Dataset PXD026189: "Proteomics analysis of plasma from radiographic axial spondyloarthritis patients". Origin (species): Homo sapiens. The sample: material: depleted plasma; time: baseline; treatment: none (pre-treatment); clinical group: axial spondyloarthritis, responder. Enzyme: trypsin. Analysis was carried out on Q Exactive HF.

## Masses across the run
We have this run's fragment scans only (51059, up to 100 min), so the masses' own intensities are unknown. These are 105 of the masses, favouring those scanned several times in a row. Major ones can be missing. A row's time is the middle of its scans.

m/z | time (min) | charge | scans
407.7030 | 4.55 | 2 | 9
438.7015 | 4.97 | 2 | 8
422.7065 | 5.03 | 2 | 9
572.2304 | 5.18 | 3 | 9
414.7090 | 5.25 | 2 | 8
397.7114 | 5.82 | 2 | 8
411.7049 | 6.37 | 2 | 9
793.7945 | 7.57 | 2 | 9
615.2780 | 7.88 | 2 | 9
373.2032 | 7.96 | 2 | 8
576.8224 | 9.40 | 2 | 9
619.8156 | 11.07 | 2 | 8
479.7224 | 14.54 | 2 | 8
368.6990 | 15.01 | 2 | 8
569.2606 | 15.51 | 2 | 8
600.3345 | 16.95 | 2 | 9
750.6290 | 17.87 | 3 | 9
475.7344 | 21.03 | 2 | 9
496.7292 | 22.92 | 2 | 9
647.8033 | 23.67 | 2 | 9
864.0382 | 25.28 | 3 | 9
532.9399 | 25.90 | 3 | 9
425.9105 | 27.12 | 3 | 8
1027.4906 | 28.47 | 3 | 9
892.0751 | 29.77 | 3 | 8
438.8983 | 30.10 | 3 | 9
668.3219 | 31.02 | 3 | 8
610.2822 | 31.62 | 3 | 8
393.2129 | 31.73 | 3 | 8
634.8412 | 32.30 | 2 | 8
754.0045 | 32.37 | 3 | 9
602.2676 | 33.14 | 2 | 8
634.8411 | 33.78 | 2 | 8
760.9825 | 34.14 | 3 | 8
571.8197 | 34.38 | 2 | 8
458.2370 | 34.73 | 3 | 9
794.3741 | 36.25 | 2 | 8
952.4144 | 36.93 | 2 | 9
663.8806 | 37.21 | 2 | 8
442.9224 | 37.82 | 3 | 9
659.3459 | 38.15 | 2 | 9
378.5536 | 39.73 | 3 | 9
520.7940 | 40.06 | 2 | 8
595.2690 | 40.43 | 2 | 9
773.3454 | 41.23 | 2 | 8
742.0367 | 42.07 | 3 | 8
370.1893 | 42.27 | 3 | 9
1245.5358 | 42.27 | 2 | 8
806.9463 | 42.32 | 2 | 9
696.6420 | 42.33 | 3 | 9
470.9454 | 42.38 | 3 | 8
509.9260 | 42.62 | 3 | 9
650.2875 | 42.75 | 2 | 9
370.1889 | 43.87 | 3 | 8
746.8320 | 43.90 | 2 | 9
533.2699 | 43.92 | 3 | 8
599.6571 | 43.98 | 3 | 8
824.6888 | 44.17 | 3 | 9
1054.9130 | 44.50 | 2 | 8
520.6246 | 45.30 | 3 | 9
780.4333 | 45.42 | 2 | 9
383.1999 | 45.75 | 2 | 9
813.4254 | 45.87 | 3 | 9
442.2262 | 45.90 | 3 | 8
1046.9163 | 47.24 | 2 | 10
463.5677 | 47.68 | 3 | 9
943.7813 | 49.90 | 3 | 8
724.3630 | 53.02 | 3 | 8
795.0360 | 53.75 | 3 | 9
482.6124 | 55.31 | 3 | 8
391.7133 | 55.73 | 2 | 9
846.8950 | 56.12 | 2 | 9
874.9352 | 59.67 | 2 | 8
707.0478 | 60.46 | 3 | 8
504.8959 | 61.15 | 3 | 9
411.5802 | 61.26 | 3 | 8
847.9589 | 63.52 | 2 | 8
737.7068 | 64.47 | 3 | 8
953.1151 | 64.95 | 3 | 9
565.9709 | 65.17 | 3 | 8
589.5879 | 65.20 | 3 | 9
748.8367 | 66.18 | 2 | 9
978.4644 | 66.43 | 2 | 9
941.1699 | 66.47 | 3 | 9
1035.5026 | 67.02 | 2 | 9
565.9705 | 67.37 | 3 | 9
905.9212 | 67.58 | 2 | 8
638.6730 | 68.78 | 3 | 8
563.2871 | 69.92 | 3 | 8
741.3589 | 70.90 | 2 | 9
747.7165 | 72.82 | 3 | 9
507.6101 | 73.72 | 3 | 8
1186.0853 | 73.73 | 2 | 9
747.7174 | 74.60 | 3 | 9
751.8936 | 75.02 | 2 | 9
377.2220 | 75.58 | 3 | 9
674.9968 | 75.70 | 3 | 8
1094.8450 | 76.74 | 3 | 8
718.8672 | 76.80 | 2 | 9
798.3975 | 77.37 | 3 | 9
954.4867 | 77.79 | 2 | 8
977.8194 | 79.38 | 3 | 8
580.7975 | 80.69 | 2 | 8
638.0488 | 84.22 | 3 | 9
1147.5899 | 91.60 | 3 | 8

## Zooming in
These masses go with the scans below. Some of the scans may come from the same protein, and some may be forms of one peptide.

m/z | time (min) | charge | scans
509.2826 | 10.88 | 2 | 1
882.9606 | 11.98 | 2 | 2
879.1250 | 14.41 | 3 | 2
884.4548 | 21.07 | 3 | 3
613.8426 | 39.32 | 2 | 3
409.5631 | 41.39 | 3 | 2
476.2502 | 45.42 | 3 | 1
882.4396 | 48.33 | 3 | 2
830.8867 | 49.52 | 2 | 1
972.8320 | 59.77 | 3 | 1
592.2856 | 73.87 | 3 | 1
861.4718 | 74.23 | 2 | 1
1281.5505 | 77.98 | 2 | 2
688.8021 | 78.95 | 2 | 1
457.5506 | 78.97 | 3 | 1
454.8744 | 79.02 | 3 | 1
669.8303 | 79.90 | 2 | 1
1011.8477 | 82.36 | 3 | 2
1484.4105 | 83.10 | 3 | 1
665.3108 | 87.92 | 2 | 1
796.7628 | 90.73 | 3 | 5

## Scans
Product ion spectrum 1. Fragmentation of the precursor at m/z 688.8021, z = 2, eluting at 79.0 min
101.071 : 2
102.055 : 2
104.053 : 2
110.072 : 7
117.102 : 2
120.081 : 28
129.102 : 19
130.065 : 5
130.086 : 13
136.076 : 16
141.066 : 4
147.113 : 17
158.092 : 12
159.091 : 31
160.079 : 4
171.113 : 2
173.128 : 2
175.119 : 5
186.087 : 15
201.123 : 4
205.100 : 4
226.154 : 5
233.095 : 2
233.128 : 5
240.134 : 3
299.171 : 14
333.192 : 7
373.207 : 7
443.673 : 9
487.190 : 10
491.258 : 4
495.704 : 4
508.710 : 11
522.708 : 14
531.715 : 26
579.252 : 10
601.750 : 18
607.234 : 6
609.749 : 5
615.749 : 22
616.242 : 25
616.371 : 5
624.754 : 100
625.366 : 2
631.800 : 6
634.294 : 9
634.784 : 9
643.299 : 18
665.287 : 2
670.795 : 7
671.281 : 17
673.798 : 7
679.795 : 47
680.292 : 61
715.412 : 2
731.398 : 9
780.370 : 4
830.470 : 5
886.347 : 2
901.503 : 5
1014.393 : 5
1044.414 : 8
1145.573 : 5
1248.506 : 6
Identified fragments: 680.292: p-NH3²⁺, 679.795: p-H2O²⁺, 159.091: imm W, 120.081: imm F, 129.102: y1-H2O, 147.113: y1, 186.087: b2, 299.171: b3, 130.086: y1-NH3, 158.092: a2, 1044.414: b9, 333.192: y2, 491.258: y4, 886.347: b7
Proposed peptide: NALFC(cam)LESAWK with a calcium ion in place of two protons (+37.947 Da); the site is not settled (50%)
Source protein: Alpha-2-macroglobulin (A2M, P01023), if the peptide is right

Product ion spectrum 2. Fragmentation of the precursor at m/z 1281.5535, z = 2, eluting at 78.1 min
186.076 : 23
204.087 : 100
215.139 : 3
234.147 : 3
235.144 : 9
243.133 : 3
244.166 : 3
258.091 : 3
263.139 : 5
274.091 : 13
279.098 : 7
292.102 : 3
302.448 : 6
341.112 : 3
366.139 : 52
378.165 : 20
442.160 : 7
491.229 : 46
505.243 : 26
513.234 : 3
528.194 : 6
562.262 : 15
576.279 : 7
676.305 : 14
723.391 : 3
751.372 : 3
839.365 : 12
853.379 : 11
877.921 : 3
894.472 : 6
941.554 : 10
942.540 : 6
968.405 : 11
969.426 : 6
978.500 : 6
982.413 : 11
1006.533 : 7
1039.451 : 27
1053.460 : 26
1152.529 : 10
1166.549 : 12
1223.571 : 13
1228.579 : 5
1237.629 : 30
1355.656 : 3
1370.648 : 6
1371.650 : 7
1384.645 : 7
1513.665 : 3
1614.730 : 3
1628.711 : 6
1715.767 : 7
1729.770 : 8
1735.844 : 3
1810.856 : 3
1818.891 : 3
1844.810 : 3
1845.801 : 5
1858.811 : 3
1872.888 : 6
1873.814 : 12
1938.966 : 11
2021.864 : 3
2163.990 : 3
Identified fragments: -
Proposed peptide: unidentified

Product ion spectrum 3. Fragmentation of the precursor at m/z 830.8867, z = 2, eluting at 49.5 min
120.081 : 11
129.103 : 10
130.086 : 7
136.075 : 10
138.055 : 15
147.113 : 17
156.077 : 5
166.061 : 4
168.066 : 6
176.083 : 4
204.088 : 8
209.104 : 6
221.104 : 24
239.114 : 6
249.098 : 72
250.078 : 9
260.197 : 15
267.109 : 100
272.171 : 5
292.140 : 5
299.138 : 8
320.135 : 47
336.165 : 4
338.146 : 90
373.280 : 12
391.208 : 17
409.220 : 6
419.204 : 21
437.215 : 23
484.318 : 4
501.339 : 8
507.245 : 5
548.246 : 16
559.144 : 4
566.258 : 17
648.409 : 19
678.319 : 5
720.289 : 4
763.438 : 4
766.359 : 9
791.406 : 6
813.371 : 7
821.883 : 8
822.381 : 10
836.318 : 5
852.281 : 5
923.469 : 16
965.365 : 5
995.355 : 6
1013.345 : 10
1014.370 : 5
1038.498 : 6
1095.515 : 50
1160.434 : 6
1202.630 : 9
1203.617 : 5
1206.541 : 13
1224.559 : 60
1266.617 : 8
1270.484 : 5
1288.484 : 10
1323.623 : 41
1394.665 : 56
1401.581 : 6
Identified fragments: 267.109: b2, 338.146: b3, 249.098: b2-H2O, 1224.559: y10, 1394.665: y12, 1095.515: y9, 320.135: b3-H2O, 1323.623: y11, 437.215: b4, 419.204: b4-H2O, 648.409: y5, 147.113: y1, 566.258: b5, 923.469: y7, 548.246: b5-H2O, 260.197: y2, 1206.541: y10-H2O, 373.280: y3, 120.081: imm F, 129.103: y1-H2O, 1288.484: b11, 822.381: p-NH3²⁺, 766.359: y13²⁺, 501.339: y4, 821.883: p-H2O²⁺, 130.086: y1-NH3, 1160.434: b10, 409.220: a4, 209.104: int(HA), 1401.581: b12, 239.114: a2, 995.355: b9-H2O, 1038.498: y8, 1270.484: b11-H2O, 720.289: b7-H2O, 484.318: y4-NH3, 763.438: y6
Proposed peptide: EHAVEGDC(cam)DFQLLK (99%)
Source protein: Alpha-2-HS-glycoprotein (AHSG, P02765)

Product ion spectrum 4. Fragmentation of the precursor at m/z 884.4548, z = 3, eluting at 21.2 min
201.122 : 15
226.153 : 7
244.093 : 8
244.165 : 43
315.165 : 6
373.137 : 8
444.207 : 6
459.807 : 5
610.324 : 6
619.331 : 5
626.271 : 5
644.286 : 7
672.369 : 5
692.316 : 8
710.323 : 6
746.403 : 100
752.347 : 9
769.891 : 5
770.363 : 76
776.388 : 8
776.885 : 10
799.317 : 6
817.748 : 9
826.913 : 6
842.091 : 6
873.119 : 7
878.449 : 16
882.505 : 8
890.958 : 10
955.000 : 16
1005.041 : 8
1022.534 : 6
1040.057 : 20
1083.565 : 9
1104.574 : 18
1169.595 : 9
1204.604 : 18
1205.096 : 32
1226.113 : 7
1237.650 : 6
Identified fragments: 244.165: y2, 1205.096: b20²⁺+i, 1040.057: y17²⁺, 1204.604: b20²⁺, 1104.574: y18²⁺, 878.449: p-H2O³⁺, 955.000: y15²⁺, 201.122: b2, 776.885: b14²⁺+i, 890.958: y14²⁺, 1083.565: y8-NH3, 817.748: y20³⁺, 882.505: y7, 244.093: int(NE), 776.388: b14²⁺, 644.286: b6, 1226.113: y20²⁺, 226.153: y2-H2O, 1237.650: y9, 444.207: b4, 826.913: y13²⁺, 610.324: y9-H2O²⁺, 315.165: b3, 619.331: y9²⁺, 626.271: b6-H2O
Proposed peptide: SLNEEAVKKDNSVHW(diox)ERPQKPK (85%)
Source protein: Alpha-2-macroglobulin (A2M, P01023)

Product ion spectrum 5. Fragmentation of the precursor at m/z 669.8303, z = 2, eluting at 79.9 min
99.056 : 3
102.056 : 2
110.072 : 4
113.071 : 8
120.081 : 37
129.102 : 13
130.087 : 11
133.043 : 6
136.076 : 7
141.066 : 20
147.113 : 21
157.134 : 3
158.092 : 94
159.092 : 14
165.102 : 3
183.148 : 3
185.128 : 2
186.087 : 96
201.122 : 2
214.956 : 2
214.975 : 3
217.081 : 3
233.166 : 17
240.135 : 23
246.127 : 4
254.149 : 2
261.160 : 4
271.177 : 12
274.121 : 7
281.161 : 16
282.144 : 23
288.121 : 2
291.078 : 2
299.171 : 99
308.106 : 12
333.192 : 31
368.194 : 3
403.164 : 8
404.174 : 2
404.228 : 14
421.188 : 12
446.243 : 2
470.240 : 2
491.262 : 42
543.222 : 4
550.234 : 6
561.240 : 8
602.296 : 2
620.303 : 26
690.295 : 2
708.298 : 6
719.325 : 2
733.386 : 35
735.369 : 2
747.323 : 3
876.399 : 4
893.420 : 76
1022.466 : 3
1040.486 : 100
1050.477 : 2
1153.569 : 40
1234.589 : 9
Identified fragments: 1040.486: y8, 299.171: b3, 186.087: b2, 158.092: a2, 893.420: y7, 491.262: y4, 1153.569: y9, 120.081: imm F, 733.386: y6, 333.192: y2, 620.303: y5, 282.144: b3-NH3, 147.113: y1, 233.166: int(LF-CO), 281.161: b3-H2O, 159.092: imm W, 404.228: y3, 129.102: y1-H2O, 308.106: int(FC(cam)), 421.188: int(LFC(cam)), 271.177: a3, 130.087: y1-NH3, 403.164: int(C(cam)LE), 274.121: int(C(cam)L), 133.043: imm C(cam), 550.234: int(FC(cam)LE), 876.399: y7-NH3, 246.127: int(C(cam)L-CO), 261.160: int(LF), 217.081: int(ES), 157.134: int(AL-CO), 288.121: int(ESA), 446.243: b4, 102.056: imm E, 602.296: y5-H2O, 185.128: int(AL)
Proposed peptide: NALFC(cam)LESAWK (99%)
Source protein: Alpha-2-macroglobulin (A2M, P01023)

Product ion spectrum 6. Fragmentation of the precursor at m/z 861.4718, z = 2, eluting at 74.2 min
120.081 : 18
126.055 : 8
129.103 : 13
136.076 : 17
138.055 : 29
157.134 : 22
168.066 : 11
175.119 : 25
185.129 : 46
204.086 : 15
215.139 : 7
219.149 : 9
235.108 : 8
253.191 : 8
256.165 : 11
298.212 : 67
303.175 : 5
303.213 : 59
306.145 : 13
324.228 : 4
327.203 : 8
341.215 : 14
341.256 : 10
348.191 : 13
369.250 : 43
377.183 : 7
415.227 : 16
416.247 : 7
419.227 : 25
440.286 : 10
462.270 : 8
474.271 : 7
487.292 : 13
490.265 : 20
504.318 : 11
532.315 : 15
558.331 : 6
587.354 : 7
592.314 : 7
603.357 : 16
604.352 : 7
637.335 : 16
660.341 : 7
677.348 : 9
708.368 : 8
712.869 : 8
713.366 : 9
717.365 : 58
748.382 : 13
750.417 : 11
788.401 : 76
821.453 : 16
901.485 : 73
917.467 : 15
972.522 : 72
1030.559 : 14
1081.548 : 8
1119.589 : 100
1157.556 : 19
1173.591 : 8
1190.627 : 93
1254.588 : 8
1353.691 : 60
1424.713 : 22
Identified fragments: 1119.589: y10, 1190.627: y11, 788.401: y7, 901.485: y8, 972.522: y9, 298.212: b3, 1353.691: y12, 303.213: y2, 717.365: y6, 185.129: b2, 369.250: b4, 419.227: int(LAYA), 175.119: y1, 157.134: a2, 120.081: imm F, 136.076: imm Y, 821.453: b8, 532.315: b5, 348.191: int(LAY), 306.145: int(AYA), 504.318: a5, 750.417: b7, 256.165: int(ALA), 341.256: a4, 677.348: y12²⁺, 713.366: y13²⁺+i, 712.869: y13²⁺, 235.108: int(AY), 1173.591: y11-NH3, 660.341: y5
Proposed peptide: ALLAYAFALAGNQDKR (99%)
Source protein: Alpha-2-macroglobulin (A2M, P01023)

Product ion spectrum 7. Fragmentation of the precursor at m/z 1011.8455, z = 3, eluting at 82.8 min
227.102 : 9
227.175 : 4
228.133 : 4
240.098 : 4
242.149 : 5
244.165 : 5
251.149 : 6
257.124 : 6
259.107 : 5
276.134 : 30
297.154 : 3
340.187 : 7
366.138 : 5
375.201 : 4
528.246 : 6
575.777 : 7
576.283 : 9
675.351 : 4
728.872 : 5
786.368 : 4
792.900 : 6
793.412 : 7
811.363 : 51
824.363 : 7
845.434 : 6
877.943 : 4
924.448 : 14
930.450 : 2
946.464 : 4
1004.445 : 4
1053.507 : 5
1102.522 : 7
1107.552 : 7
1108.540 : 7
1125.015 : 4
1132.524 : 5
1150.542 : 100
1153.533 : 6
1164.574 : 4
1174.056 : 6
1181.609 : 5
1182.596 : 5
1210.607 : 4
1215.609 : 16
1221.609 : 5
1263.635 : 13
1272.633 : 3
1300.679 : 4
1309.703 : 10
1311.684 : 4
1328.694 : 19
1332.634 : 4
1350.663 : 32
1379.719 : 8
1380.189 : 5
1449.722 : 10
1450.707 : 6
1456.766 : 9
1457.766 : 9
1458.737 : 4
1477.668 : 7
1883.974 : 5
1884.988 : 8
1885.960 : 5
Identified fragments: 1150.542: y10, 811.363: y7, 1350.663: y12, 276.134: b2, 1328.694: b11, 1215.609: b10, 924.448: y8, 1263.635: y11, 1449.722: y13, 576.283: y10²⁺+i, 1457.766: b12+i, 1456.766: b12, 227.102: int(PE), 1884.988: b16+i, 1379.719: y24²⁺, 340.187: int(LPE), 575.777: y10²⁺, 1102.522: b9, 792.900: b13²⁺, 257.124: int(QQ), 528.246: y4, 728.872: b12²⁺, 1883.974: b16, 1132.524: y10-H2O, 1053.507: y9, 242.149: int(LQ), 259.107: b2-NH3, 227.175: int(LL), 375.201: b3, 228.133: int(QV), 1311.684: b11-NH3, 1332.634: y12-H2O
Proposed peptide: FQVDNNN(deam)RLLLQQVSLPELPGEYSMK (35%) or FQVDN(deam)NNRLLLQQVSLPELPGEYSMK (35%) or FQVDNN(deam)NRLLLQQVSLPELPGEYSMK (25%)
These differ only in where the modification sits.
Source protein: Alpha-2-macroglobulin (A2M, P01023)

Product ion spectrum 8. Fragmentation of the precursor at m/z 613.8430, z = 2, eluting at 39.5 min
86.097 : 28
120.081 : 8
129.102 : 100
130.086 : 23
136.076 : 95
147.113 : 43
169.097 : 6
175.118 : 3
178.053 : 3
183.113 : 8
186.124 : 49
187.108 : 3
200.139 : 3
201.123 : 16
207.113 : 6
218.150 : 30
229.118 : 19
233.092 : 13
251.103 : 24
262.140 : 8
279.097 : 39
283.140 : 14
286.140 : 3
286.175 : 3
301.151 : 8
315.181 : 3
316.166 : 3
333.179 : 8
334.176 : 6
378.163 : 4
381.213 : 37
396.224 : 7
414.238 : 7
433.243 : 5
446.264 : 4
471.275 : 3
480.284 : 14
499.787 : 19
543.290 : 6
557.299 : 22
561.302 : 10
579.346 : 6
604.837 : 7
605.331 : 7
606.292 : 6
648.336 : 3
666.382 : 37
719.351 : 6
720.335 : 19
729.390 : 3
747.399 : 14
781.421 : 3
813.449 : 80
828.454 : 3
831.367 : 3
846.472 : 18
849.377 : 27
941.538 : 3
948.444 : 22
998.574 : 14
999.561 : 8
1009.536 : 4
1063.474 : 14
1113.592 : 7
Identified fragments: 129.102: y1-H2O, 136.076: imm Y, 813.449: y7, 186.124: int(GK), 147.113: y1, 666.382: y6, 381.213: y3, 218.150: y2, 86.097: imm L/I, 130.086: y1-NH3, 557.299: y10²⁺, 499.787: y9²⁺, 229.118: b2, 846.472: b8, 201.123: a2, 998.574: y9, 747.399: b7, 480.284: y4, 561.302: b5, 301.151: int(DGK), 120.081: imm F, 396.224: b4-H2O, 605.331: p-NH3²⁺, 1113.592: y10, 414.238: b4, 604.837: p-H2O²⁺, 334.176: int(FSV), 543.290: b5-H2O, 579.346: y5, 169.097: int(SV-H2O), 433.243: int(FSVV), 1009.536: b9, 648.336: b6, 729.390: b7-H2O, 316.166: int(FSV-H2O), 471.275: y8²⁺, 187.108: int(SV), 286.175: int(SVV), 286.140: b3, 200.139: y2-H2O, 828.454: b8-H2O, 941.538: y8
Proposed peptide: LDGKFSVVYAK (99%)
Source protein: Alpha-2-HS-glycoprotein (AHSG, P02765)

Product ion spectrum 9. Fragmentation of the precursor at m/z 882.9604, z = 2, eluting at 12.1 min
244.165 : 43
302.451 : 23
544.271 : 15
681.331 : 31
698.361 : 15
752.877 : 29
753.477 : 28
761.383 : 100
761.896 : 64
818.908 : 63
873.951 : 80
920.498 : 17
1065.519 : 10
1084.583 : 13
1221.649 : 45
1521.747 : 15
Identified fragments: 761.383: b12²⁺, 873.951: p-H2O²⁺, 818.908: y13²⁺, 1221.649: y9, 244.165: y2, 681.331: b6, 752.877: b12-NH3²⁺, 753.477: y6, 544.271: b5, 1521.747: b12, 1084.583: y8
Proposed peptide: KDNSVHW(ox)ERPQKPK (40%)
Source protein: Alpha-2-macroglobulin (A2M, P01023), if the peptide is right

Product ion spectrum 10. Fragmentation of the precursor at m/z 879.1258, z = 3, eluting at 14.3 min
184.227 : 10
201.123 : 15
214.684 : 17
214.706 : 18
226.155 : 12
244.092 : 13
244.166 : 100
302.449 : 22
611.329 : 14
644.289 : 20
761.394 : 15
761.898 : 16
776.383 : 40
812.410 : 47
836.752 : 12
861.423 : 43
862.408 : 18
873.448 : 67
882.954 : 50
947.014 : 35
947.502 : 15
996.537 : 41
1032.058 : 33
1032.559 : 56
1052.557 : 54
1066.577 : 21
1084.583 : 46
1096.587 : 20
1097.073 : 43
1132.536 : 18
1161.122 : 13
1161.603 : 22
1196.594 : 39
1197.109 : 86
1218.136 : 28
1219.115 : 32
Compared with scan 4, the neutral mass is about 15.99 Da lighter. Recurring here: scan 4's b2, b6, b14²⁺ and y2. Moved by the same mass, divided by the ion's charge: scan 4's b20²⁺ to 1196.594, y9²⁺ to 611.329, y14²⁺ to 882.954, y15²⁺ to 947.014, y17²⁺ to 1032.058.
Identified fragments: 244.166: y2, 873.448: p-NH3³⁺, 1032.559: y17²⁺+i, 882.954: y14²⁺, 1084.583: y8, 996.537: y16²⁺, 776.383: b14²⁺, 1196.594: b20²⁺, 947.014: y15²⁺, 1032.058: y17²⁺, 1218.136: y20²⁺, 1066.577: y8-H2O, 1096.587: y18²⁺, 644.289: b6, 1132.536: b19²⁺, 761.898: y12²⁺+i, 201.123: b2, 761.394: y12²⁺, 611.329: y9²⁺, 244.092: int(NE), 1161.122: y19²⁺, 226.155: y2-H2O
Proposed peptide: SLNEEAVKKDNSVHW(ox)ERPQKPK (60%) or SLNEEAVKKDNSVHWERP(ox)QKPK (5%)
These differ only in where the modification sits.
Source protein: Alpha-2-macroglobulin (A2M, P01023), if the peptide is right

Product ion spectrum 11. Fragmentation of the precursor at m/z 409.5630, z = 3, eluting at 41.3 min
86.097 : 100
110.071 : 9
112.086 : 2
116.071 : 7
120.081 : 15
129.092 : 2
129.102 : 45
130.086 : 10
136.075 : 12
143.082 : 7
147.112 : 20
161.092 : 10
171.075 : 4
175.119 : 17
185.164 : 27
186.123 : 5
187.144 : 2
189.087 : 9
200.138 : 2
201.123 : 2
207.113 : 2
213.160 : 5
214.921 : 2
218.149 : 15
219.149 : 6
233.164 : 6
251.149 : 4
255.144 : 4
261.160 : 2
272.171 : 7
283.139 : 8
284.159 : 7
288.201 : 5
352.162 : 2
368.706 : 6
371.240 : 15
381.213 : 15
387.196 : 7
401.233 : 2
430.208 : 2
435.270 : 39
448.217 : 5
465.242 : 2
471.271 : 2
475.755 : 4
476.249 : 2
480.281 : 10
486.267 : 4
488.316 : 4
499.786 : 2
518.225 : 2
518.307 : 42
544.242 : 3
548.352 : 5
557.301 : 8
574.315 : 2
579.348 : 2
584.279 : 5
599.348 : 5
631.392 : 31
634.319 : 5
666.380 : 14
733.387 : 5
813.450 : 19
The same neutral mass as scan 8, at another charge, but 2 min later. Shared peaks include that scan's y3, y4, y5, y6, y7, y8²⁺, y9²⁺ and y10²⁺.
Identified fragments: 86.097: imm L/I, 129.102: y1-H2O, 147.112: y1, 813.450: y7, 381.213: y3, 218.149: y2, 120.081: imm F, 666.380: y6, 136.075: imm Y, 480.281: y4, 130.086: y1-NH3, 557.301: y10²⁺, 448.217: int(DGKF), 499.786: y9²⁺, 201.123: a2, 200.138: y2-H2O, 471.271: y8²⁺, 579.348: y5
Proposed peptide: LDGKFSVVYAK (99%)
Source protein: Alpha-2-HS-glycoprotein (AHSG, P02765)

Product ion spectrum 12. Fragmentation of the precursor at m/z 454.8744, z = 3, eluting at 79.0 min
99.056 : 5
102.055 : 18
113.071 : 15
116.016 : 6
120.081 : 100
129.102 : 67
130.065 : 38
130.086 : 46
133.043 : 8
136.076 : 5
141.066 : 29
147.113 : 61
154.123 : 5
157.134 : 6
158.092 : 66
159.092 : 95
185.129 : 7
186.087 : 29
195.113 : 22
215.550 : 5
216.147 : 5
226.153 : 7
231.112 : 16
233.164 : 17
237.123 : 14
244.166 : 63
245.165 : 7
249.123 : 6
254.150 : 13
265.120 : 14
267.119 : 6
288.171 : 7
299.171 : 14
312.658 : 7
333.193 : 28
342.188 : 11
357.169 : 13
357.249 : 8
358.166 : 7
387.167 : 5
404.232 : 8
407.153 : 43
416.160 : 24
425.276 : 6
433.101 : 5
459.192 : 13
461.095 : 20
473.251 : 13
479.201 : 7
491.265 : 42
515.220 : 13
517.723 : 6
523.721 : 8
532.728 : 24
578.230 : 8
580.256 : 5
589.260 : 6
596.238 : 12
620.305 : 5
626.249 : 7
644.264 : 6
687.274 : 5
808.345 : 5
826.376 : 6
Relative to scan 5, this peptide measures about 23.96 Da heavier. Shared peaks include scan 5's b2, b3, y1, y2, y3 and y4. Moved by the same mass: that scan's y5 to 644.264.
Identified fragments: 120.081: imm F, 159.092: imm W, 129.102: y1-H2O, 158.092: a2, 147.113: y1, 130.086: y1-NH3, 491.265: y4, 186.087: b2, 333.193: y2, 532.728: y8²⁺, 299.171: b3, 473.251: y4-H2O, 459.192: y7²⁺, 133.043: imm C(cam), 523.721: y8-H2O²⁺, 404.232: y3, 185.129: int(AL), 626.249: y5-H2O, 157.134: int(AL-CO), 644.264: y5, 589.260: y9²⁺, 580.256: y9-H2O²⁺
Proposed peptide: NALFC(cam)LESAWK with an aluminium ion in place of three protons (+23.958 Da) (unlocalised) (90%)
Source protein: Alpha-2-macroglobulin (A2M, P01023)

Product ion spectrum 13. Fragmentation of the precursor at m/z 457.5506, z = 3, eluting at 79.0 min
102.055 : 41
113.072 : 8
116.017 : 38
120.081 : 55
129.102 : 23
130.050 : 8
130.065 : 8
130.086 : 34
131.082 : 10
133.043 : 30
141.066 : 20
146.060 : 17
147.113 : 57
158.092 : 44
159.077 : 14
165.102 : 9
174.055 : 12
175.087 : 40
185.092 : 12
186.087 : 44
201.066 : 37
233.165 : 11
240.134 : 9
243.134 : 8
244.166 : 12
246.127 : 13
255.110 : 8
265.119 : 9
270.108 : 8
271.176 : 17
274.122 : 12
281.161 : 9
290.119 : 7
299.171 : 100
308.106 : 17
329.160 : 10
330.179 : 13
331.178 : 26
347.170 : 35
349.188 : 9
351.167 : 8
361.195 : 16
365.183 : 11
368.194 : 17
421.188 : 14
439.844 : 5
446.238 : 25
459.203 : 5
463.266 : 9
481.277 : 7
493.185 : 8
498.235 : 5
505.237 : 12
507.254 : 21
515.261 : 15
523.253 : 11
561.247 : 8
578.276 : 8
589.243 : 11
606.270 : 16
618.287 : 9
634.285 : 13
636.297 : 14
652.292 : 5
Compared with scan 5, the neutral mass is about 31.98 Da heavier. Shared peaks include that scan's b2, b3, b4 and y1. Shifted by that mass: scan 5's y2 to 365.183, y4 to 523.253, y5 to 652.292.
Identified fragments: 299.171: b3, 147.113: y1, 120.081: imm F, 186.087: b2, 158.092: a2, 102.055: imm E, 347.170: y2-H2O, 130.086: y1-NH3, 133.043: imm C(cam), 446.238: b4, 129.102: y1-H2O, 271.176: a3, 606.270: b5, 421.188: int(LFC(cam)), 634.285: y5-H2O, 505.237: y4-H2O, 365.183: y2, 523.253: y4, 589.243: b5-NH3, 281.161: b3-H2O, 578.276: a5, 652.292: y5
Proposed peptide: NALFC(cam)LESAW(diox)K (90%)
Source protein: Alpha-2-macroglobulin (A2M, P01023)

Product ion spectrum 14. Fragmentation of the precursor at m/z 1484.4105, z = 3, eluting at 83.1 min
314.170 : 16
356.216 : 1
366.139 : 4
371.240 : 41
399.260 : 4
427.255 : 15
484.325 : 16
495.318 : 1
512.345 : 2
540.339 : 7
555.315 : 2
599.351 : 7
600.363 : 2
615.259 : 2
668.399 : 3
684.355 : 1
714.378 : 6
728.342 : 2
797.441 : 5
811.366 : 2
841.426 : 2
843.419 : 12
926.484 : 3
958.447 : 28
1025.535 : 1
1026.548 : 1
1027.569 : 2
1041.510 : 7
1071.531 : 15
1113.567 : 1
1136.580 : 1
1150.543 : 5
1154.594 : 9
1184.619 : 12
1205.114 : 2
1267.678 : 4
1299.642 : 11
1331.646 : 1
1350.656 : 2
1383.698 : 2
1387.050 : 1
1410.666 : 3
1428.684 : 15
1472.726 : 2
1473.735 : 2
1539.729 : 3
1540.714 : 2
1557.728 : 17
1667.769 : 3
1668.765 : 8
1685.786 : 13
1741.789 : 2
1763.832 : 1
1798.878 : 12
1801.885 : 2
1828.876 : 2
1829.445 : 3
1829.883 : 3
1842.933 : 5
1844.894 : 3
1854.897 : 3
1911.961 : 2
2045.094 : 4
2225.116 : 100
Identified fragments: 2225.116: y20, 1071.531: b9, 1798.878: y16-NH3, 599.351: b5, 714.378: b6, 1829.883: b15+i, 1828.876: b15, 841.426: b14-H2O²⁺, 356.216: b3
Proposed peptide: LQ(deam)ISRDLEDETLWVEERLPLAQSADYGTNLQTVQLFMK (55%)
Source protein: Spectrin beta chain, erythrocytic (SPTB, P11277), if the peptide is right

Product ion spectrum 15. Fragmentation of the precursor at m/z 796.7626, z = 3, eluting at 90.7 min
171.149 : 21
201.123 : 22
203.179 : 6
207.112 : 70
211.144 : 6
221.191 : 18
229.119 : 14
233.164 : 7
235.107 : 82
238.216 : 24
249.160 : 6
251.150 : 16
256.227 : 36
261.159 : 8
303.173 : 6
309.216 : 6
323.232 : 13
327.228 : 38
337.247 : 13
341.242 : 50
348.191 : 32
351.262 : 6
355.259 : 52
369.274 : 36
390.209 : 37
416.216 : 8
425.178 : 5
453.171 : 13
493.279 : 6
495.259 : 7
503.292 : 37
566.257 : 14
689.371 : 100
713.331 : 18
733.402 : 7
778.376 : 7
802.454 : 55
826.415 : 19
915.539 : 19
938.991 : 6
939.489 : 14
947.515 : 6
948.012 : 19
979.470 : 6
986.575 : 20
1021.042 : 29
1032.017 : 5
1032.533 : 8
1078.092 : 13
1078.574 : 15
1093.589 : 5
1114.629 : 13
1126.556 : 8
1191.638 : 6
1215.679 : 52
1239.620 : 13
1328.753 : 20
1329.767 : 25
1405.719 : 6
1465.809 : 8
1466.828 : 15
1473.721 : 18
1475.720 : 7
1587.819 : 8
Identified fragments: 689.371: y5, 235.107: b2, 207.112: a2, 802.454: y6, 1215.679: y10, 503.292: y4, 390.209: y3, 348.191: b3, 1021.042: y17²⁺, 1329.767: y11+i, 201.123: int(LS), 986.575: y8, 1328.753: y11, 915.539: y7, 1473.721: b13, 251.150: int(HI), 229.119: int(ID), 1114.629: y9, 453.171: int(DEAH), 261.159: int(IF), 1465.809: y12, 495.259: b4, 233.164: int(IF-CO), 303.173: y2, 947.515: y16²⁺, 938.991: y16-NH3²⁺
Proposed peptide: AYIFIDEAHITQALIWLSQR (99%)
Source protein: Alpha-2-macroglobulin (A2M, P01023)

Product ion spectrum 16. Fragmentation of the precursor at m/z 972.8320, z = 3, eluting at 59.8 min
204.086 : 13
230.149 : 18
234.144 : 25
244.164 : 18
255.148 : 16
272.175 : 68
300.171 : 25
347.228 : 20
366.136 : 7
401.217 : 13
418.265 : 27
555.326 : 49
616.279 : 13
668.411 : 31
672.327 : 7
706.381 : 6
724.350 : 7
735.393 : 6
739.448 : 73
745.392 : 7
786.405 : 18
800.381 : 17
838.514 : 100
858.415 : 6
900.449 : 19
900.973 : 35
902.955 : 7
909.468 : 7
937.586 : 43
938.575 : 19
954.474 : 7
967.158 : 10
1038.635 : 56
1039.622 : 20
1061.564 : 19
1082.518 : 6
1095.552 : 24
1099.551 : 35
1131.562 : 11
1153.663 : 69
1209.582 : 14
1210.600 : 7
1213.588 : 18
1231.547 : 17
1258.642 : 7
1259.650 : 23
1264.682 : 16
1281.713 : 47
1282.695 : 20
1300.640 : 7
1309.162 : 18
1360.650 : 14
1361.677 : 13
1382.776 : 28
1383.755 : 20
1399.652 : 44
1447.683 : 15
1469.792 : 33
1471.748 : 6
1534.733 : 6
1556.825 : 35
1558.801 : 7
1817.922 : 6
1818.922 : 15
Identified fragments: 838.514: y8, 739.448: y7, 1153.663: y11, 272.175: a2, 1038.635: y10, 555.326: y5, 1281.713: y12, 937.586: y9, 1556.825: y15, 900.973: y18-NH3²⁺, 1099.551: b9, 1469.792: y14, 668.411: y6, 1382.776: y13, 418.265: y4, 300.171: b2, 234.144: y2, 347.228: y3, 900.449: b7, 230.149: int(TK), 1309.162: y25²⁺, 786.405: b6, 1213.588: b11, 1264.682: y12-NH3, 1447.683: b13, 1360.650: b12, 401.217: b3, 967.158: p-NH3³⁺, 724.350: b13²⁺, 1300.640: y25-NH3²⁺, 909.468: y18²⁺, 672.327: b12-NH3²⁺, 954.474: b8-NH3, 1258.642: y24²⁺, 1534.733: b14, 735.393: y14²⁺, 1082.518: b9-NH3, 1817.922: y18
Proposed peptide: WITKQQ(deam)NAQGGFSSTQDTVVALHALSK (45%) or WITKQ(deam)QNAQGGFSSTQDTVVALHALSK (40%) or WITKQQN(deam)AQGGFSSTQDTVVALHALSK (10%)
These differ only in where the modification sits.
Source protein: Alpha-2-macroglobulin (A2M, P01023)

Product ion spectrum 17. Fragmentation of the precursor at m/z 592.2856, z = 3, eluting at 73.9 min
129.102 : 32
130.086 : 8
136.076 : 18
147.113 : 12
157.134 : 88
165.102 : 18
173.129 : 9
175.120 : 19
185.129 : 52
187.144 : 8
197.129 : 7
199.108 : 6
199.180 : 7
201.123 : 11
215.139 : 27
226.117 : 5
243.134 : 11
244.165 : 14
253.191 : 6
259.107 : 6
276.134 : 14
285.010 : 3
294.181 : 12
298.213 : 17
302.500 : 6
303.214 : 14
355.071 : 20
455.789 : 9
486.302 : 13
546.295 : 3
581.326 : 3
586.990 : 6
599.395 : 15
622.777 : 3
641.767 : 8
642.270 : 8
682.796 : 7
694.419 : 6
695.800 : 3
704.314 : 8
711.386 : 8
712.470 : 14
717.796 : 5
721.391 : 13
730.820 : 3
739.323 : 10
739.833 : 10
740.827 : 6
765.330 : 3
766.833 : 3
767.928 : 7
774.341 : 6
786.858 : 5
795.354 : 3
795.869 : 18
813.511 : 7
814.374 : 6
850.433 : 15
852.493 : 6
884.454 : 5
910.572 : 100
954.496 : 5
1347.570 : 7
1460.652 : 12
Identified fragments: -
Proposed peptide: none found

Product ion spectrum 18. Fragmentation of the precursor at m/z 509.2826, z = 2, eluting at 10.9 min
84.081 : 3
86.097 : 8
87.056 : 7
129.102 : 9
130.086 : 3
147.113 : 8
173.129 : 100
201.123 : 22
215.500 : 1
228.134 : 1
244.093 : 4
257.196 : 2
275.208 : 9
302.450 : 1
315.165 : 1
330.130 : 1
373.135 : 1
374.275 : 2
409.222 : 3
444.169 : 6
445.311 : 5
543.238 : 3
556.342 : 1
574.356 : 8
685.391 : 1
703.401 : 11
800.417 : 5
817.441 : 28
Relative to scan 4, the neutral mass is about 1633.79 Da lighter. The peaks in common include that scan's b2 and b3. Shifted by that mass, divided by the ion's charge: scan 4's y20²⁺ to 409.222 (y7²⁺ here).
Identified fragments: 173.129: a2, 817.441: y7, 201.123: b2, 703.401: y6, 129.102: y1-H2O, 275.208: y2, 147.113: y1, 86.097: imm L/I, 574.356: y5, 87.056: imm N, 444.169: int(NEEA), 445.311: y4, 800.417: y7-NH3, 244.093: int(NE), 409.222: y7²⁺, 130.086: y1-NH3, 84.081: imm K-NH3, 257.196: y2-H2O, 374.275: y3, 373.135: int(NEE), 315.165: b3, 330.130: int(EEA), 685.391: y6-H2O, 556.342: y5-H2O, 228.134: int(LN)
Proposed peptide: SLNEEAVKK (99%)
Source protein: Alpha-2-macroglobulin (A2M, P01023)

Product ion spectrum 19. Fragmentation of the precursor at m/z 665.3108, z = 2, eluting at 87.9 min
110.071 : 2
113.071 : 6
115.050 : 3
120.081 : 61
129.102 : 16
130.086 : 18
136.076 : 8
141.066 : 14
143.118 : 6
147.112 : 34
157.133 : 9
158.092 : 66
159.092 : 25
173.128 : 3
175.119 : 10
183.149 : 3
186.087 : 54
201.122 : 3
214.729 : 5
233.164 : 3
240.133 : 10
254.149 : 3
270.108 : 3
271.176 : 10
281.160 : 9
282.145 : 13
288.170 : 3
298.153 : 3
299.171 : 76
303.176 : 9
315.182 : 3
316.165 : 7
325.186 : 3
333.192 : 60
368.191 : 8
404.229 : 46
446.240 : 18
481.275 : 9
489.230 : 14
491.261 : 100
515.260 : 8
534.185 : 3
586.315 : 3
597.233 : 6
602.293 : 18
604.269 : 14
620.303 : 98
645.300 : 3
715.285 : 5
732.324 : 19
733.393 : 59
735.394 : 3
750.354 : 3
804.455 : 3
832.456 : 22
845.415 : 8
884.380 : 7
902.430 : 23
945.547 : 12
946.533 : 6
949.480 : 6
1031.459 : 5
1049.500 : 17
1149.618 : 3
Compared with scan 5, this peptide measures about 9.04 Da lighter. Recurring here: scan 5's b3, b4, y1, y2, y3, y4, y5 and y6. Shifted by that mass: that scan's y7 to 884.380.
Identified fragments: 491.261: y4, 620.303: y5, 299.171: b3, 158.092: a2, 120.081: imm F, 333.192: y2, 733.393: y6, 186.087: b2, 404.229: y3, 147.112: y1, 159.092: imm W, 130.086: y1-NH3, 446.240: b4, 602.293: y5-H2O, 129.102: y1-H2O, 282.145: b3-NH3, 271.176: a3, 281.160: b3-H2O, 316.165: y2-NH3, 884.380: y7, 597.233: b5, 315.182: y2-H2O
Proposed peptide: NALFC(triox)LESAWK (90%)
Source protein: Alpha-2-macroglobulin (A2M, P01023)

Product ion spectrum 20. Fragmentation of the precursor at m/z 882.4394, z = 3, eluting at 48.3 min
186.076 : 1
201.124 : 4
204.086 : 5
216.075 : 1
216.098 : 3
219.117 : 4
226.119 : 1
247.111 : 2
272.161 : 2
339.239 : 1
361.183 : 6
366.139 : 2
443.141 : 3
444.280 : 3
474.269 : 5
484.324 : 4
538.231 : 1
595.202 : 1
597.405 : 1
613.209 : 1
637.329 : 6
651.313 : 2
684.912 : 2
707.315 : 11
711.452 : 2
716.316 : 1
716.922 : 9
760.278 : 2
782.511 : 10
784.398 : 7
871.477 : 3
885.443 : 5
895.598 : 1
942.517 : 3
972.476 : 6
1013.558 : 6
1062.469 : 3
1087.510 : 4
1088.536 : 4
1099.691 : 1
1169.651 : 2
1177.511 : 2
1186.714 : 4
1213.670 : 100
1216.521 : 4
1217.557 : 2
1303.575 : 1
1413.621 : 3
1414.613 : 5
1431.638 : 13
Identified fragments: -
Proposed peptide: no reliable match

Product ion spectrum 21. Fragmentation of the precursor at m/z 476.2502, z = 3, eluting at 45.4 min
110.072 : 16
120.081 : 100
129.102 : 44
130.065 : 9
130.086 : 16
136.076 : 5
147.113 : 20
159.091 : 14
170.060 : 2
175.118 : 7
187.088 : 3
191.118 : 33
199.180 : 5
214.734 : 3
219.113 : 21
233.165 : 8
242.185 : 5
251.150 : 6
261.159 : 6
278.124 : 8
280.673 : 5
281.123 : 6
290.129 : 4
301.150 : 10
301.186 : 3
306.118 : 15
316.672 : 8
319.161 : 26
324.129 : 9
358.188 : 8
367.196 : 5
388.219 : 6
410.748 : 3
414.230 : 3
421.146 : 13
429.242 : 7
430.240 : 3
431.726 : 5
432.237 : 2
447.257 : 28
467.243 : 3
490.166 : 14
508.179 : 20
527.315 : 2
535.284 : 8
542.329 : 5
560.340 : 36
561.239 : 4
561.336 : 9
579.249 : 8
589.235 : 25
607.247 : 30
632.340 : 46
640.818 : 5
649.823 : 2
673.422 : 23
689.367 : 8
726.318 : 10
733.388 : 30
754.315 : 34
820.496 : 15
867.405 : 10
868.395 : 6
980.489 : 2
Identified fragments: -
Proposed peptide: unidentified

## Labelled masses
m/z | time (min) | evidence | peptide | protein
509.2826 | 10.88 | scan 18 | SLNEEAVKK | A2M
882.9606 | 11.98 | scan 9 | KDNSVHW(ox)ERPQKPK (only a guess) | A2M, if the peptide is right
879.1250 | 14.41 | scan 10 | SLNEEAVKKDNSVHW(ox)ERPQKPK (uncertain) | A2M, if the peptide is right
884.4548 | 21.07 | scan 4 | SLNEEAVKKDNSVHW(diox)ERPQKPK | A2M
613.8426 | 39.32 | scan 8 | LDGKFSVVYAK | AHSG
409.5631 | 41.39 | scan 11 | LDGKFSVVYAK | AHSG
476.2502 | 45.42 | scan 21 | unknown | -
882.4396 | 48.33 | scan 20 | unknown | -
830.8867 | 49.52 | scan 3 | EHAVEGDC(cam)DFQLLK | AHSG
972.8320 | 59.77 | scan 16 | WITKQQ(deam)NAQGGFSSTQDTVVALHALSK (site uncertain) | A2M
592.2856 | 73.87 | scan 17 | unknown | -
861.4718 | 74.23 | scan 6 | ALLAYAFALAGNQDKR | A2M
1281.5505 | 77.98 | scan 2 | unknown | -
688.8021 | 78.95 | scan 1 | NALFC(cam)LESAWK with a calcium ion in place of two protons (+37.947 Da); the site is not settled (only a guess) | A2M, if the peptide is right
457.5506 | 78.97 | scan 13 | NALFC(cam)LESAW(diox)K | A2M
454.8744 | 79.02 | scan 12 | NALFC(cam)LESAWK and an aluminium ion in place of three protons (+23.958 Da), position not fixed by the fragments | A2M
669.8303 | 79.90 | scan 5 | NALFC(cam)LESAWK | A2M
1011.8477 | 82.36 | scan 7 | FQVDNNN(deam)RLLLQQVSLPELPGEYSMK (site uncertain) | A2M
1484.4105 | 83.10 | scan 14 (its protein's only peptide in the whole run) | LQ(deam)ISRDLEDETLWVEERLPLAQSADYGTNLQTVQLFMK (uncertain) | SPTB, if the peptide is right (rests on one peptide)
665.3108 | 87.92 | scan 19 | NALFC(triox)LESAWK | A2M
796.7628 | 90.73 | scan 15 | AYIFIDEAHITQALIWLSQR | A2M

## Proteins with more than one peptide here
- Scans 3, 8 and 11: 2 peptides of Alpha-2-HS-glycoprotein (AHSG, P02765). These scans cover residues 107-131 of its 367 residues.
- Scans 4, 5, 6, 7, 12, 13, 15, 16, 18 and 19: 7 peptides of Alpha-2-macroglobulin (A2M, P01023). These scans cover residues 1054-1073, 1123-1133, 1148-1163, 1169-1190, 1237-1263 and 1290-1315 of its 1474 residues. Scans 1, 9 and 10 may belong here too.